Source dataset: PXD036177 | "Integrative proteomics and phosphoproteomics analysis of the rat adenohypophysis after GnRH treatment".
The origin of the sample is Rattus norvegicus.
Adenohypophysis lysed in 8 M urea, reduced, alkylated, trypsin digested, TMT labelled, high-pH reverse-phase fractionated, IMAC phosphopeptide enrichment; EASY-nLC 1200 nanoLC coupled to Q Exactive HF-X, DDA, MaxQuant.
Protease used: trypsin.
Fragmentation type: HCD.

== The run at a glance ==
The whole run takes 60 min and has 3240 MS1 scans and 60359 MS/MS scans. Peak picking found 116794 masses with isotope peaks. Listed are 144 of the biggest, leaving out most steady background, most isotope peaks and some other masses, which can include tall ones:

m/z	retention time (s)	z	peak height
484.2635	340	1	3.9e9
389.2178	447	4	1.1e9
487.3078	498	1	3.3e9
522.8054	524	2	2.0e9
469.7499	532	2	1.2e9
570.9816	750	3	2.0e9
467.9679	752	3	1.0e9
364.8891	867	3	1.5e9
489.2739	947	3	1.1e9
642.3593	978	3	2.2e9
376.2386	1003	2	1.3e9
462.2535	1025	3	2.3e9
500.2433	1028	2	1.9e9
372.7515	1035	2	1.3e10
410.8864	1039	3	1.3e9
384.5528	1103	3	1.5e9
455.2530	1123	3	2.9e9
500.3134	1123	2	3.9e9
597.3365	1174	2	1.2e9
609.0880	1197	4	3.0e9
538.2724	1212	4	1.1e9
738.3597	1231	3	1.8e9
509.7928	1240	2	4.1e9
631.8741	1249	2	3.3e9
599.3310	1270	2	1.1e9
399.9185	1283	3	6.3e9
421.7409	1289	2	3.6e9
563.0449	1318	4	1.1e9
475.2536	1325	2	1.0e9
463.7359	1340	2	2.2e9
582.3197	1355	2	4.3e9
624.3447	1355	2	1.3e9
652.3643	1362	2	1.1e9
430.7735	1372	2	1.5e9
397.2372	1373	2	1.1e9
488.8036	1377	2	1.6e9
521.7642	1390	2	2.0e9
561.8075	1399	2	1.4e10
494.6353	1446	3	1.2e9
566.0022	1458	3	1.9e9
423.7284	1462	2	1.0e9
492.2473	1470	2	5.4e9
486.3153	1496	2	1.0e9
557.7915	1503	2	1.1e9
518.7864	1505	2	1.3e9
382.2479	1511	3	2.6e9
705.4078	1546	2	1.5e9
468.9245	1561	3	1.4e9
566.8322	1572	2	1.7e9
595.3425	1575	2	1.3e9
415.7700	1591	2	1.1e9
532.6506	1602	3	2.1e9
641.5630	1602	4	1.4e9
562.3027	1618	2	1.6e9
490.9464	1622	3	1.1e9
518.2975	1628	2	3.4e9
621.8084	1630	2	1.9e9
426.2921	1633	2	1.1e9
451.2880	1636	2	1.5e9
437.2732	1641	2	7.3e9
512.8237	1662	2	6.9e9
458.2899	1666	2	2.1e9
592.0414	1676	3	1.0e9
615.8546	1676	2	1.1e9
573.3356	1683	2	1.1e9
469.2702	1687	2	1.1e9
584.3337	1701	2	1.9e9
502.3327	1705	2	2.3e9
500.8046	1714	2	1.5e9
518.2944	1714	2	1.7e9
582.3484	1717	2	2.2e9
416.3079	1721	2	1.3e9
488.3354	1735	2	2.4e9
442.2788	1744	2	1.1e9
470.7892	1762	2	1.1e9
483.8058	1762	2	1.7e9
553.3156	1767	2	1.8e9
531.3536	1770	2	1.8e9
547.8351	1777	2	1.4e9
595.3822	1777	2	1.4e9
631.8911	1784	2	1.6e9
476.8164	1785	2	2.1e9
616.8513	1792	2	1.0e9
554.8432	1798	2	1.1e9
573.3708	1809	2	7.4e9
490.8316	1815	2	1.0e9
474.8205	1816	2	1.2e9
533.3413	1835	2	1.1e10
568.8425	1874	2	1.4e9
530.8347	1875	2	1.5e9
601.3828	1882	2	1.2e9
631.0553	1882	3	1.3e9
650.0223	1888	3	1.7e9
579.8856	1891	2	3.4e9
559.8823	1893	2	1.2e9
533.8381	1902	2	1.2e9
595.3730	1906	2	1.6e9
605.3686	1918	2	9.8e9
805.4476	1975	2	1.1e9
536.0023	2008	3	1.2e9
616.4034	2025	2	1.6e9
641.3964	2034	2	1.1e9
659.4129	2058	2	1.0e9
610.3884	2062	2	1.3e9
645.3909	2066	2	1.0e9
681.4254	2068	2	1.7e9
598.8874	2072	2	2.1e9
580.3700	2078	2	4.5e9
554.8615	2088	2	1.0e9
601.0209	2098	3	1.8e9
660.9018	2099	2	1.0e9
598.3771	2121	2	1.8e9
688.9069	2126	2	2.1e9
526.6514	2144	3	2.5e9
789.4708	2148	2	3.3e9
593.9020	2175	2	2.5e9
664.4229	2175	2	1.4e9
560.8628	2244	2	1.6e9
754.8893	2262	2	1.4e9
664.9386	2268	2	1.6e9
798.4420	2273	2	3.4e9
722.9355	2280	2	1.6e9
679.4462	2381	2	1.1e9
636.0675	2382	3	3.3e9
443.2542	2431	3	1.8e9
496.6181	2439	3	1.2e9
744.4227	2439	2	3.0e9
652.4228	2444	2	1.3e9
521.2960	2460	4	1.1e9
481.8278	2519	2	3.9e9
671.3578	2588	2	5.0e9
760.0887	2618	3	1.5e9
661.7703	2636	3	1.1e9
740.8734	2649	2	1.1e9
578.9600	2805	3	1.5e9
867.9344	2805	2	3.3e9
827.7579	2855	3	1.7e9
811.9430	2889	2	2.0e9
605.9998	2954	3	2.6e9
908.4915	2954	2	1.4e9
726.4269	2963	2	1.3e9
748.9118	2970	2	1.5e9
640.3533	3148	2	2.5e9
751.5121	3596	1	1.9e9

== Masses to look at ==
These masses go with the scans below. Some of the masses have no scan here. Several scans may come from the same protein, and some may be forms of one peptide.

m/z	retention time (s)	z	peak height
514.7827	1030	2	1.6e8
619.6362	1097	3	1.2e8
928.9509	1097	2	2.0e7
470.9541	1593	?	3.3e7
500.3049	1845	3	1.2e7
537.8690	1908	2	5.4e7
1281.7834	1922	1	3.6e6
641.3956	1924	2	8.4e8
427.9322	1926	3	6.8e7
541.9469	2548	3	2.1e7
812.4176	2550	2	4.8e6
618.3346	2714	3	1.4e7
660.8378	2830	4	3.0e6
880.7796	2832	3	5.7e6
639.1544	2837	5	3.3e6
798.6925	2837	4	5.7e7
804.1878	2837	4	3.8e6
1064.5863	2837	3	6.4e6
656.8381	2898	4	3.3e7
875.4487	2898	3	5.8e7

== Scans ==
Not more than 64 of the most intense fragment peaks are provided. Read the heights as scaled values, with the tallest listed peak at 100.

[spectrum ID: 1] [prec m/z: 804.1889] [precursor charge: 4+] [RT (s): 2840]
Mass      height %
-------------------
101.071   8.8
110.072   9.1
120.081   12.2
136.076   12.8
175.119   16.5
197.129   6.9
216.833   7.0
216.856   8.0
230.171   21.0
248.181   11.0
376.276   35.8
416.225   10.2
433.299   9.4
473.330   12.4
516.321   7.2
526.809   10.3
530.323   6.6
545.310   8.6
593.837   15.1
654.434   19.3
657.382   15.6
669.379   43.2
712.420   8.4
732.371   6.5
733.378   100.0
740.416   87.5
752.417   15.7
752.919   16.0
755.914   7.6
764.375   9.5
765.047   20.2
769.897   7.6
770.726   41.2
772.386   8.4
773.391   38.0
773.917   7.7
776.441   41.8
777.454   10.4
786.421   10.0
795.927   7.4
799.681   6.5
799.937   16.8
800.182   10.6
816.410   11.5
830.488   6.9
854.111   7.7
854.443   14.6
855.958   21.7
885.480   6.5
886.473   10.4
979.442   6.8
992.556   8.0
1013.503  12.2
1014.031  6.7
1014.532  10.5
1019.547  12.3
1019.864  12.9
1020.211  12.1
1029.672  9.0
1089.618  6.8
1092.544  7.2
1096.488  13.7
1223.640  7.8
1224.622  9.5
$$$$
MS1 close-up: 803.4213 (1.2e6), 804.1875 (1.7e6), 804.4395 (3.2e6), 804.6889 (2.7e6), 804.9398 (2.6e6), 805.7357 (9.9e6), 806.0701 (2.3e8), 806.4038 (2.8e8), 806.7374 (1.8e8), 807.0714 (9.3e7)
Ranked matches: no confident match

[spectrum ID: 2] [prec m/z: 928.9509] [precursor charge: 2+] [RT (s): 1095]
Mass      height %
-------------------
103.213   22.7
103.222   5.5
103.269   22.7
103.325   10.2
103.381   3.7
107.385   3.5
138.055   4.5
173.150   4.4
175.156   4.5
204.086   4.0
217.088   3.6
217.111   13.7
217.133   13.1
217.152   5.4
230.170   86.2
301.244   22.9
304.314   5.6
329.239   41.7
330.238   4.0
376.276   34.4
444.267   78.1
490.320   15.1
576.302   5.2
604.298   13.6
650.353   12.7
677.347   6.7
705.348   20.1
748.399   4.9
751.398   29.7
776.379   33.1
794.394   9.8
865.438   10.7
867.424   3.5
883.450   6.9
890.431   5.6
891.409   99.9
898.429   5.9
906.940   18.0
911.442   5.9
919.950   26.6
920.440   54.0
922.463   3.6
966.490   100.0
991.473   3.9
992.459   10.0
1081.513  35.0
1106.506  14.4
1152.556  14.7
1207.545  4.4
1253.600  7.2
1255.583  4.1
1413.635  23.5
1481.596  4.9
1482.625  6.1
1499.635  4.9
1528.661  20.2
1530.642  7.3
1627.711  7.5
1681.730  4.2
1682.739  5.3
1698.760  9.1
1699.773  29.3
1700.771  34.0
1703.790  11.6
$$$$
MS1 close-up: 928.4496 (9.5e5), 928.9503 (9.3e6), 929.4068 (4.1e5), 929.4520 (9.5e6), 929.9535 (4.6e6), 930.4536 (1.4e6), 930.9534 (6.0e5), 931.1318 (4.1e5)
Ranked matches:
#1 (tmt)-VDC(cam)TAN(deam)TNTC(cam)NK(tmt), probability 0.99
From: Protein disulfide-isomerase A3 (Pdia3, P11598)
Peak identities:
- y6, 966.49
- b6, 891.41
- tag ion, 230.17
- b2, 444.27
- prec-NH3^2, 920.44
- b1, 329.24
- y7, 1081.51
- y1, 376.28
- b5, 776.38
- y4, 751.40
- prec-H2O^2, 919.95
- y10, 1413.64
- a1, 301.24
- y11, 1528.66
- b4, 705.35
- y2, 490.32
- y8, 1152.56
- b8, 1106.51
- b3, 604.30
- y3, 650.35
- y5, 865.44
- b7, 992.46
- y9, 1253.60
- a4, 677.35
- a3, 576.30
- b9, 1207.55

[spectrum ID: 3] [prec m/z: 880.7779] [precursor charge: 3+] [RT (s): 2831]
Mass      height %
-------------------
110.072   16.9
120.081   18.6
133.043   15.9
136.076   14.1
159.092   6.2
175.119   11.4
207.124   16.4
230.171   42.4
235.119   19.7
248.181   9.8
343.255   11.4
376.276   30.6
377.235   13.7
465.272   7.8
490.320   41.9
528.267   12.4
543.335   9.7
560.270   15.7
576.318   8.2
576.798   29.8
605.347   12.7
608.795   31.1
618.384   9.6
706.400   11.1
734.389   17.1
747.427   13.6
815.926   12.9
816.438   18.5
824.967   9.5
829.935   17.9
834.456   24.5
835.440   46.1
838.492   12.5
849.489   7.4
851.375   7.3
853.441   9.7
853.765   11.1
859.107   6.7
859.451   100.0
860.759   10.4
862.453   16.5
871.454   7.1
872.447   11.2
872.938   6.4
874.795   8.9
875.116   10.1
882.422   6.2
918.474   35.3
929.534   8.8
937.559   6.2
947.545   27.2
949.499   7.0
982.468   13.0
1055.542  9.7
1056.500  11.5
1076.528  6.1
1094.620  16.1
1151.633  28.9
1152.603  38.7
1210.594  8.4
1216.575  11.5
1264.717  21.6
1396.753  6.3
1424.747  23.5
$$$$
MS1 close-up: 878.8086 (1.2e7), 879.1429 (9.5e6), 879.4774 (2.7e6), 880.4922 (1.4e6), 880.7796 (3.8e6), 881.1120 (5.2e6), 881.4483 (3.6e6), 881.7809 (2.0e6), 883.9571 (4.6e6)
Ranked matches:
#1 (tmt)-FIQESIFGLC(cam)PHM(ox)TEDNK(tmt), probability 0.99
From: Protein disulfide-isomerase A3 (Pdia3, P11598)
Peak identities:
- prec-CH4SO^3, 859.45
- y5, 835.44
- tag ion, 230.17
- b2, 490.32
- y6-CH4SO, 918.47
- y8^2, 608.80
- y1, 376.28
- y8-CH4SO^2, 576.80
- b8, 1151.63
- b6, 947.55
- b5, 834.46
- b10, 1424.75
- b9, 1264.72
- PH internal, 235.12
- imm F, 120.08
- b5-H2O, 816.44
- b12^2, 829.94
- y4, 734.39
- imm H, 110.07
- PH-CO internal, 207.12
- b7, 1094.62
- imm C(cam), 133.04
- y7^2, 560.27
- b1, 377.24
- b4, 747.43
- y6, 982.47
- y3, 605.35
- y8, 1216.58
- prec-NH3^3, 875.12
- b3, 618.38
- b6-H2O, 929.53
- a10, 1396.75

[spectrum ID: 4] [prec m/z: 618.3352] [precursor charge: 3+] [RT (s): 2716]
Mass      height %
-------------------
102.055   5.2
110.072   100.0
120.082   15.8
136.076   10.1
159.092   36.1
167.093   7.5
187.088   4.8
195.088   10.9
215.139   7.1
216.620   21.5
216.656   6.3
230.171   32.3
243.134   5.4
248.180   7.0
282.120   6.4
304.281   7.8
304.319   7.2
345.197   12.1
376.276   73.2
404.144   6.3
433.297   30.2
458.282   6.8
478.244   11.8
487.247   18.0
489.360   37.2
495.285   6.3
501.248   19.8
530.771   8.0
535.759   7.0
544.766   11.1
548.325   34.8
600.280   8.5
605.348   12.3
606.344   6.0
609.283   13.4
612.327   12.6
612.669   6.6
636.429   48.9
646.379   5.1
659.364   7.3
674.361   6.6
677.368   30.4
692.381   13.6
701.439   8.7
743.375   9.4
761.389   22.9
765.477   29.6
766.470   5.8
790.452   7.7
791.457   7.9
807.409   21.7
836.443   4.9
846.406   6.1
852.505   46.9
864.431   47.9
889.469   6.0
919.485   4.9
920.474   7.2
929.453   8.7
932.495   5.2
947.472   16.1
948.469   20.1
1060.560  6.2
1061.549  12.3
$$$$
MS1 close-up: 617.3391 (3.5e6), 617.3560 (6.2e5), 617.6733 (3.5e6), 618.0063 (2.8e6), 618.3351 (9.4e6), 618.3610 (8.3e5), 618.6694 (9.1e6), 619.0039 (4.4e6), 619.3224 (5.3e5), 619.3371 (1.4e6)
Ranked matches:
#1 (tmt)-DLFSDGHSEFLK(tmt), probability 0.99
From: Protein disulfide-isomerase A3 (Pdia3, P11598)
Peak identities:
- imm H, 110.07
- y1, 376.28
- y3, 636.43
- b6, 864.43
- y5, 852.51
- y2, 489.36
- tag ion, 230.17
- y4, 765.48
- b5, 807.41
- b7^2, 501.25
- imm F, 120.08
- b4, 692.38
- b9^2, 609.28
- prec-H2O^3, 612.33
- b3, 605.35
- b1, 345.20
- b8^2, 544.77
- GH internal, 195.09
- b9-H2O^2, 600.28
- GH-CO internal, 167.09
- b8-H2O^2, 535.76
- b2, 458.28
- GHS internal, 282.12
- y6^2, 495.29
- imm E, 102.06

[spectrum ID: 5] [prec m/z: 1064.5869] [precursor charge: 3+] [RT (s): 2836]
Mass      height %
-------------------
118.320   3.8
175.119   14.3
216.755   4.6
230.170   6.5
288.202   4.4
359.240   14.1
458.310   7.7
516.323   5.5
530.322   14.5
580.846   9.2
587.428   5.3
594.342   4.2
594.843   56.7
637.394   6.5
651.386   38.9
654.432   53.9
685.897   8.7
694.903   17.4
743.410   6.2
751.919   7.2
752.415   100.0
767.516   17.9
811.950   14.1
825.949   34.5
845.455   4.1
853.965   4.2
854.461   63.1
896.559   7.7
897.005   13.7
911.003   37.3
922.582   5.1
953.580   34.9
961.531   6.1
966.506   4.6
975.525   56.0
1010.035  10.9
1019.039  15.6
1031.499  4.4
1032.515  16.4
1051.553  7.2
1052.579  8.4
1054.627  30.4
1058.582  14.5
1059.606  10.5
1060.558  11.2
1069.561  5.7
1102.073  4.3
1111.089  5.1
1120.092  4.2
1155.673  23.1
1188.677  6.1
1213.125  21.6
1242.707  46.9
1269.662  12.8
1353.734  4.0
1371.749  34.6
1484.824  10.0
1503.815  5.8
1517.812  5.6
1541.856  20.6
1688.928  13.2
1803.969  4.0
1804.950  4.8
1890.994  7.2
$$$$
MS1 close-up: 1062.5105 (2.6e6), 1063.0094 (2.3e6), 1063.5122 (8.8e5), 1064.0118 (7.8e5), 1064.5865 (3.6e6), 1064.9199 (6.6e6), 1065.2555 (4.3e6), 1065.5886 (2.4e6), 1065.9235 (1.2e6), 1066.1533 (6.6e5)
Ranked matches:
#1 (tmt)-K(tmt)TFSHELSDFGLESTTGEIPVVAIR, probability 0.99
From: Protein disulfide-isomerase A3 (Pdia3, P11598)
Peak identities:
- b9^2, 752.42
- b11^2, 854.46
- b6^2, 594.84
- b13^2, 975.53
- y6, 654.43
- y12, 1242.71
- b7^2, 651.39
- b12^2, 911.00
- y9, 953.58
- y13, 1371.75
- b10^2, 825.95
- y10, 1054.63
- y11, 1155.67
- b18^2, 1213.13
- y15, 1541.86
- y7, 767.52
- b8^2, 694.90
- b14^2, 1019.04
- b5^2, 530.32
- prec-H2O^3, 1058.58
- y1, 175.12
- y3, 359.24
- y16, 1688.93
- b19^2, 1269.66
- b15-H2O^2, 1060.56
- b14-H2O^2, 1010.04
- y14, 1484.82
- b8-H2O^2, 685.90
- y8, 896.56
- y4, 458.31
- y18, 1890.99
- tag ion, 230.17
- b9-H2O^2, 743.41
- b6, 1188.68
- b9, 1503.82
- b15^2, 1069.56
- b1, 587.43
- b16-H2O^2, 1111.09
- b4, 922.58
- y2, 288.20
- b16^2, 1120.09
- b11-H2O^2, 845.46
- y13-H2O, 1353.73

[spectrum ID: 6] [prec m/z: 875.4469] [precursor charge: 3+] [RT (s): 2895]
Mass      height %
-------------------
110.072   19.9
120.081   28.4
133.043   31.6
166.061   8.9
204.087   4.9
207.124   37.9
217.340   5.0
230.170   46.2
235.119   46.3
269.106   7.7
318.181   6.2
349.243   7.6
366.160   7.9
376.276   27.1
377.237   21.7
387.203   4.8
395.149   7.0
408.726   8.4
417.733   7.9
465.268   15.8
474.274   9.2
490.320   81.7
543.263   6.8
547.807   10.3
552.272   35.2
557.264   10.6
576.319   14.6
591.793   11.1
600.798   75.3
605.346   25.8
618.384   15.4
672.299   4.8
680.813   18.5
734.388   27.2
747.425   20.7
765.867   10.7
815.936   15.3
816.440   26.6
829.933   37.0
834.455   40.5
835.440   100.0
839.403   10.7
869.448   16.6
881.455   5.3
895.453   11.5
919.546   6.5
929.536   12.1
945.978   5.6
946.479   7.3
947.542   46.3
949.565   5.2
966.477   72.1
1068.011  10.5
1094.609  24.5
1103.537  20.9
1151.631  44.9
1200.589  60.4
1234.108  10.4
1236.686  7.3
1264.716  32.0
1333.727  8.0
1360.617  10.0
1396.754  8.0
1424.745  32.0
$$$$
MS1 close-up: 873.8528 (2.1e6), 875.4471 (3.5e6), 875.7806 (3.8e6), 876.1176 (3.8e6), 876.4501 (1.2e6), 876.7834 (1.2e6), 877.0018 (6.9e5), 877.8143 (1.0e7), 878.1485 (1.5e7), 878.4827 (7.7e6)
Relative to scan 3, the neutral mass is about 15.99 Da lighter. Recurring here: that scan's b8, b9, b10, b12^2, y1, y3, y4 and y5. Shifted by that mass, divided by the ion's charge: scan 3's y6 to 966.48, y7^2 to 552.27, y8 to 1200.59, y8^2 to 600.80.
Ranked matches:
#1 (tmt)-FIQESIFGLC(cam)PHMTEDNK(tmt), probability 0.99
From: Protein disulfide-isomerase A3 (Pdia3, P11598)
Peak identities:
- y5, 835.44
- b2, 490.32
- y8^2, 600.80
- y6, 966.48
- y8, 1200.59
- b6, 947.54
- PH internal, 235.12
- tag ion, 230.17
- b8, 1151.63
- b5, 834.46
- PH-CO internal, 207.12
- b12^2, 829.93
- y7^2, 552.27
- b9, 1264.72
- b10, 1424.75
- imm C(cam), 133.04
- imm F, 120.08
- y4, 734.39
- y1, 376.28
- b5-H2O, 816.44
- y3, 605.35
- b7, 1094.61
- b1, 377.24
- y7, 1103.54
- b4, 747.43
- imm H, 110.07
- y9^2, 680.81
- prec-H2O^3, 869.45
- b3, 618.38
- b6-H2O, 929.54
- b13^2, 895.45
- y8-H2O^2, 591.79
- y11^2, 765.87
- y12^2, 839.40
- b16^2, 1068.01
- y9, 1360.62
- a10, 1396.75
- PHM internal, 366.16
- HM internal, 269.11
- a1, 349.24
- b14^2 isotope, 946.48
- C(cam)PH internal, 395.15
- y7-H2O^2, 543.26
- a6, 919.55
- IFG internal, 318.18
- b14^2, 945.98
- y9-NH3^2, 672.30

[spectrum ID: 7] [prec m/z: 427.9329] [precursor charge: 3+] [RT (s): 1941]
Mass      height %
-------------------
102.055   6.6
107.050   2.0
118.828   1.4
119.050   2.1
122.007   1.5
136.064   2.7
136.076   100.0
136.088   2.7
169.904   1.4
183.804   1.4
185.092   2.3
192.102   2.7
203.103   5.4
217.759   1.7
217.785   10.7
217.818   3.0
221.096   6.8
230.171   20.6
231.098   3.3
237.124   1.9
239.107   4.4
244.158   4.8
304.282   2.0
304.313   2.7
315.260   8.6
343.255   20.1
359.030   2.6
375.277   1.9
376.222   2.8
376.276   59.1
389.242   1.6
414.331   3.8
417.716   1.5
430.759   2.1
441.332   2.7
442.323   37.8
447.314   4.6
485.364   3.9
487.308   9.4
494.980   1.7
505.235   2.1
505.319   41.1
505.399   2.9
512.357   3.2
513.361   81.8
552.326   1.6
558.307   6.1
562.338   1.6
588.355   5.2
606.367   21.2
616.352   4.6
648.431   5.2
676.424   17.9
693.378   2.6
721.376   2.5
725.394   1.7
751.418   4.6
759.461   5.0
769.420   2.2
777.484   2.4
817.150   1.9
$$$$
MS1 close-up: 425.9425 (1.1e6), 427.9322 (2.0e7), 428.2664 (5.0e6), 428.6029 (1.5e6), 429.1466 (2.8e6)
Ranked matches:
#1 (tmt)-IVAYTEK(tmt), probability 0.99
From: Protein disulfide-isomerase A3 (Pdia3, P11598)
Peak identities:
- imm Y, 136.08
- b3, 513.36
- y1, 376.28
- y2, 505.32
- b2, 442.32
- y3, 606.37
- tag ion, 230.17
- b1, 343.26
- b4, 676.42
- y2-H2O, 487.31
- a1, 315.26
- imm E, 102.06
- TE-CO internal, 203.10
- y3-H2O, 588.36
- a4, 648.43
- b5-H2O, 759.46
- y2-H2O^2, 244.16
- y4-H2O, 751.42
- a3, 485.36
- a2, 414.33
- TE internal, 231.10

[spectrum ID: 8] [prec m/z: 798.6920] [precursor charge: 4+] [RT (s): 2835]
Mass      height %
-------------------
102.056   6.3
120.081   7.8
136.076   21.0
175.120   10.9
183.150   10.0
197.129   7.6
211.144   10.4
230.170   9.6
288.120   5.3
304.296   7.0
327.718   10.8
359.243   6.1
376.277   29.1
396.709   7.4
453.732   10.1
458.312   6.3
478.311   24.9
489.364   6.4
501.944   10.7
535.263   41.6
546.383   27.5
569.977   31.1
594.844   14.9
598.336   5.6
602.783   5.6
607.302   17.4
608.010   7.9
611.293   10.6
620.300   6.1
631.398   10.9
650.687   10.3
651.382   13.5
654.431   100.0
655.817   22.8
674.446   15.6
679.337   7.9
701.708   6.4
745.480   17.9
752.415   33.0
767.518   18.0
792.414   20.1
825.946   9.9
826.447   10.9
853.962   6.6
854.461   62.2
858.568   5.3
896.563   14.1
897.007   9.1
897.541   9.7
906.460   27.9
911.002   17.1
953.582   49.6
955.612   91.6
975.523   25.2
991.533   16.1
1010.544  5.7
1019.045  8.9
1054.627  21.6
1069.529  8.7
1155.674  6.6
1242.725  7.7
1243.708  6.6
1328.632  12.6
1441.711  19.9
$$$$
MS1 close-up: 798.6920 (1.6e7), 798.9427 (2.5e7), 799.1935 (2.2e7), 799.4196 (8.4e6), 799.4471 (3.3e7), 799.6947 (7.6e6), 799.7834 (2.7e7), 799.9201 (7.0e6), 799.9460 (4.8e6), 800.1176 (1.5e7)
Same neutral mass as scan 5, at another charge and at about the same time. Recurring here: that scan's y4, y6, y7, y8, y9, y10, y11 and y12.
Ranked matches:
#1 (tmt)-K(tmt)TFSHELSDFGLESTTGEIPVVAIR, probability 0.99
From: Protein disulfide-isomerase A3 (Pdia3, P11598)
Peak identities:
- y6, 654.43
- b11^2, 854.46
- y9, 953.58
- b9^2, 752.42
- b11^3, 569.98
- b13^2, 975.52
- y10, 1054.63
- y7, 767.52
- b12^2, 911.00
- b6^2, 594.84
- y8, 896.56
- b7^2, 651.38
- b10^2 isotope, 826.45
- y1, 175.12
- y6^2, 327.72
- b9^3, 501.94
- IP internal, 211.14
- b13^3, 650.69
- IP-CO internal, 183.15
- b10^2, 825.95
- tag ion, 230.17
- b14^2, 1019.05
- imm F, 120.08
- y12, 1242.73
- PV internal, 197.13
- y11, 1155.67
- imm E, 102.06
- y4, 458.31
- y3, 359.24
- TGE internal, 288.12

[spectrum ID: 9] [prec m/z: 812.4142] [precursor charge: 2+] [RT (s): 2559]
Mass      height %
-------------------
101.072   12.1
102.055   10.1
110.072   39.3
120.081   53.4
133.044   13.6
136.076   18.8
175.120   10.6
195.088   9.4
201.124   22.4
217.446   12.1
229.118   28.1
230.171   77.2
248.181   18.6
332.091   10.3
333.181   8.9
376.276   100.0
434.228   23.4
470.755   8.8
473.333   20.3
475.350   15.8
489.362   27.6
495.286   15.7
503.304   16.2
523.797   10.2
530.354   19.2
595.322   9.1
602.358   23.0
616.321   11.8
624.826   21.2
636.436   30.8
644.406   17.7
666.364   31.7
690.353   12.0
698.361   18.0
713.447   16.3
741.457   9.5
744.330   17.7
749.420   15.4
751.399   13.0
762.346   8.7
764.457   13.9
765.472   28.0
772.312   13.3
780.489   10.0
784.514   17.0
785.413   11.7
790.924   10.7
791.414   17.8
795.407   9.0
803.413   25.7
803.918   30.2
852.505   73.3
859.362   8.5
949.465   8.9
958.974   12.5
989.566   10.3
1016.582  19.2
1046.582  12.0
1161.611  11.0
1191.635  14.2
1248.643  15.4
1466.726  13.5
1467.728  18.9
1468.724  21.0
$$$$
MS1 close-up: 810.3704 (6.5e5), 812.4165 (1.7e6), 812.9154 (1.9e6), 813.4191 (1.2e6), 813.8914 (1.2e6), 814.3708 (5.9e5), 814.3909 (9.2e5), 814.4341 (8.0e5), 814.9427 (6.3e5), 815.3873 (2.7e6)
Against scan 4, the neutral mass is about 229.17 Da lighter. Shared peaks include that scan's y1, y2, y3, y4, y5 and y6^2. Shifted by that mass: scan 4's b2 to 229.12.
Ranked matches:
#1 DLFSDGHSEFLK(tmt), probability 0.99
From: Protein disulfide-isomerase A3 (Pdia3, P11598)
Peak identities:
- y1, 376.28
- tag ion, 230.17
- y5, 852.51
- imm F, 120.08
- imm H, 110.07
- y3, 636.44
- prec-H2O^2 isotope, 803.92
- b2, 229.12
- y4, 765.47
- y2, 489.36
- prec-H2O^2, 803.41
- a2, 201.12
- y9^2, 624.83
- y10^2, 698.36
- y6^2, 495.29
- y9, 1248.64
- y7, 1046.58
- y8, 1161.61
- y6, 989.57
- y7^2, 523.80
- imm E, 102.06
- GH internal, 195.09
- b8, 859.36

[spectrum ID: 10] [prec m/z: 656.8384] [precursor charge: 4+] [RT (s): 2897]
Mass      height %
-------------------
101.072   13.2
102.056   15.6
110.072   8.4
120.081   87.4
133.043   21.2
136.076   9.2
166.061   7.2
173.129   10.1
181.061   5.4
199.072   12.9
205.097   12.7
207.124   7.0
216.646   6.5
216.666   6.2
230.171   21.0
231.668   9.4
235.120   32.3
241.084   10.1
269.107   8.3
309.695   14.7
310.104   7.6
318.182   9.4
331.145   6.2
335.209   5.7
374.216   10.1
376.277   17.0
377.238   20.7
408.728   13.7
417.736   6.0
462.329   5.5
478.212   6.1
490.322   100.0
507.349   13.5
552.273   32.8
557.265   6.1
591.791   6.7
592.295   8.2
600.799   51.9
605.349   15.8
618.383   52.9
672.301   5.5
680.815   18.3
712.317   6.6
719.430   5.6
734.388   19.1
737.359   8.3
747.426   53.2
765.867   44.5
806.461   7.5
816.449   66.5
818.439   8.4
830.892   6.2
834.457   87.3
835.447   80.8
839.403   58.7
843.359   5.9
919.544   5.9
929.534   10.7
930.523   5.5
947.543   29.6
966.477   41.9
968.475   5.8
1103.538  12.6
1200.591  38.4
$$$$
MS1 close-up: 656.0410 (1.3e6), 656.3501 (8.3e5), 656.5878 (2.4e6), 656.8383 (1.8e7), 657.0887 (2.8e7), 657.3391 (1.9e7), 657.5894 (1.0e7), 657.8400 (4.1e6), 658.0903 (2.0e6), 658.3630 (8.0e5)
Same neutral mass as scan 6, in a different charge state and at about the same time. Recurring here: that scan's y6, y7, y7^2, y8, y8^2, y9^2, y11^2 and y12^2.
Ranked matches:
#1 (tmt)-FIQESIFGLC(cam)PHMTEDNK(tmt), probability 0.99
From: Protein disulfide-isomerase A3 (Pdia3, P11598)
Peak identities:
- b2, 490.32
- imm F, 120.08
- b5, 834.46
- b5-H2O, 816.45
- y12^2, 839.40
- b4, 747.43
- b3, 618.38
- y8^2, 600.80
- y11^2, 765.87
- y6, 966.48
- y8, 1200.59
- y7^2, 552.27
- PH internal, 235.12
- b6, 947.54
- imm C(cam), 133.04
- tag ion, 230.17
- b1, 377.24
- y4, 734.39
- y9^2, 680.82
- y1, 376.28
- y3, 605.35
- imm E, 102.06
- imm Q, 101.07
- FG internal, 205.10
- y7, 1103.54
- b6-H2O, 929.53
- IFG internal, 318.18
- imm H, 110.07
- HM internal, 269.11
- y10^2, 737.36
- y8-H2O^2 isotope, 592.30
- a5, 806.46
- PH-CO internal, 207.12
- y8-H2O^2, 591.79
- y12-NH3^2, 830.89
- GLC(cam) internal, 331.15
- FGLC(cam) internal, 478.21
- a6, 919.54
- a4, 719.43
- b6-NH3, 930.52
- y9-NH3^2, 672.30
- a2, 462.33

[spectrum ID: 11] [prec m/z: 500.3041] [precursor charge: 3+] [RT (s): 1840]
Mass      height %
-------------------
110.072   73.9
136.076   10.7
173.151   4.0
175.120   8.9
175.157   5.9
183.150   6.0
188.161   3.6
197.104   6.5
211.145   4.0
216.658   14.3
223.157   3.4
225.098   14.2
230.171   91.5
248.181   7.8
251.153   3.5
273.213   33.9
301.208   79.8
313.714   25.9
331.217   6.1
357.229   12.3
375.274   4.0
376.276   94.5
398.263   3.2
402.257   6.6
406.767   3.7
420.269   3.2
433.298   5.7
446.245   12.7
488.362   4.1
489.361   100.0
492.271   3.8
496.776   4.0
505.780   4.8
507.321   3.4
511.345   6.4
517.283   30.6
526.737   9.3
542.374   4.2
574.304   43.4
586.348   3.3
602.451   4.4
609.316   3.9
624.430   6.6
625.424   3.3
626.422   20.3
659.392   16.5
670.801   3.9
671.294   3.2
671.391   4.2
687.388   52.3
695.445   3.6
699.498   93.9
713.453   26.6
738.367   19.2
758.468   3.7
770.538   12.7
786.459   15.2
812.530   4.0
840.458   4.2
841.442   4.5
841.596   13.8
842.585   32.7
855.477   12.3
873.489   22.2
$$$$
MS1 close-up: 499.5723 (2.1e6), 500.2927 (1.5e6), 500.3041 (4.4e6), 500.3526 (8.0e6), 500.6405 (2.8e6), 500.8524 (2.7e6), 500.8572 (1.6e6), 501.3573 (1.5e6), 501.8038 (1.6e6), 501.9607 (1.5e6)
Ranked matches:
#1 (tmt)-TADGIVSHLK(tmt), probability 0.99
From: Protein disulfide-isomerase A3 (Pdia3, P11598)
Peak identities:
- y2, 489.36
- y1, 376.28
- tag ion, 230.17
- imm H, 110.07
- b5, 687.39
- b4, 574.30
- b3, 517.28
- y4, 713.45
- y3^2, 313.71
- b7, 873.49
- y3, 626.42
- a5, 659.39
- b6, 786.46
- SH internal, 225.10
- y4^2, 357.23
- b7-H2O, 855.48
- b2, 402.26
- SH-CO internal, 197.10
- b1, 331.22
- b8^2, 505.78
- b8-H2O^2, 496.78
- a6, 758.47
- y5^2, 406.77
- y4-H2O, 695.45
- HL internal, 251.15
- HL-CO internal, 223.16

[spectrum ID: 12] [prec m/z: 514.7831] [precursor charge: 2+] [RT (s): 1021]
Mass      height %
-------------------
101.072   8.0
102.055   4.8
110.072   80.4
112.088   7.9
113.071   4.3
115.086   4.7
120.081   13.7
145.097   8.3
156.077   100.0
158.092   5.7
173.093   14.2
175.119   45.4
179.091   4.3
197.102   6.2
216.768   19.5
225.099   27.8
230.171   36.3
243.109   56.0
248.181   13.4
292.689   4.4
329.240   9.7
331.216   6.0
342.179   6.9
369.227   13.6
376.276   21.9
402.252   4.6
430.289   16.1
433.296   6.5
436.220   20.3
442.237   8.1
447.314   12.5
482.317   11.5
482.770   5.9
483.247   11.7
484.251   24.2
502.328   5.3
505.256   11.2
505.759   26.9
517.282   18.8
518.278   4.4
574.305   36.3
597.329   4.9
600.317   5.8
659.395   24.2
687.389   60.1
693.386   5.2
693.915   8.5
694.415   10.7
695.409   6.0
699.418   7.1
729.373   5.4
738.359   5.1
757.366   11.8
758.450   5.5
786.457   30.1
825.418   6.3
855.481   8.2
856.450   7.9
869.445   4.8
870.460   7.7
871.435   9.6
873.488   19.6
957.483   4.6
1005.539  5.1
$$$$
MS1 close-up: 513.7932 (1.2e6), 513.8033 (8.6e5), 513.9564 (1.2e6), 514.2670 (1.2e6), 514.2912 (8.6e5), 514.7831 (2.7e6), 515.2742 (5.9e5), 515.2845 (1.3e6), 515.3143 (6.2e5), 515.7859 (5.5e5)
Relative to scan 11, this peptide measures about 470.34 Da lighter. Recurring here: scan 11's b1, b2, b3, b4, b5, b6 and b7. Moved by the same mass: scan 11's y4 to 243.11 (y2 here).
Ranked matches:
#1 (tmt)-TADGIVSH, probability 0.99
From: Protein disulfide-isomerase A3 (Pdia3, P11598)
Peak identities:
- y1, 156.08
- imm H, 110.07
- b5, 687.39
- y2, 243.11
- tag ion, 230.17
- b4, 574.31
- b6, 786.46
- y2-H2O, 225.10
- a5, 659.40
- b7, 873.49
- b3, 517.28
- b7-H2O, 855.48
- y3, 342.18
- b1, 331.22
- b2, 402.25

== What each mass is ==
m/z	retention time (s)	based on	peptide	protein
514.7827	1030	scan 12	(tmt)-TADGIVSH	Pdia3
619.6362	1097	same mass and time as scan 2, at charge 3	(tmt)-VDC(cam)TAN(deam)TNTC(cam)NK(tmt)	Pdia3
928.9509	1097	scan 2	(tmt)-VDC(cam)TAN(deam)TNTC(cam)NK(tmt)	Pdia3
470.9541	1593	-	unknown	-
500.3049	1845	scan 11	(tmt)-TADGIVSHLK(tmt)	Pdia3
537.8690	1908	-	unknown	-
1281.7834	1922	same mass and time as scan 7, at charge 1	(tmt)-IVAYTEK(tmt)	Pdia3
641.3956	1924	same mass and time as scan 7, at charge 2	(tmt)-IVAYTEK(tmt)	Pdia3
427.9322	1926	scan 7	(tmt)-IVAYTEK(tmt)	Pdia3
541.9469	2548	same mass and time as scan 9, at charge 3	DLFSDGHSEFLK(tmt)	Pdia3
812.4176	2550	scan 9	DLFSDGHSEFLK(tmt)	Pdia3
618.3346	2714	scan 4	(tmt)-DLFSDGHSEFLK(tmt)	Pdia3
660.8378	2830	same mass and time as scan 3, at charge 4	(tmt)-FIQESIFGLC(cam)PHM(ox)TEDNK(tmt)	Pdia3
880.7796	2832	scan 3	(tmt)-FIQESIFGLC(cam)PHM(ox)TEDNK(tmt)	Pdia3
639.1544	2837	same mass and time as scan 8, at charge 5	(tmt)-K(tmt)TFSHELSDFGLESTTGEIPVVAIR	Pdia3
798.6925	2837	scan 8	(tmt)-K(tmt)TFSHELSDFGLESTTGEIPVVAIR	Pdia3
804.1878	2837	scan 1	unknown	-
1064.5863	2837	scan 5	(tmt)-K(tmt)TFSHELSDFGLESTTGEIPVVAIR	Pdia3
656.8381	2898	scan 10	(tmt)-FIQESIFGLC(cam)PHMTEDNK(tmt)	Pdia3
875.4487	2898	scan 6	(tmt)-FIQESIFGLC(cam)PHMTEDNK(tmt)	Pdia3

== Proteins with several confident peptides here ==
- Scans 2, 3, 4, 5, 6, 7, 8, 9, 10, 11 and 12: 7 peptides of Protein disulfide-isomerase A3 (Pdia3, P11598). These scans cover residues 83-94, 120-129, 162-173, 219-225, 235-252 and 305-329 of its 505 residues.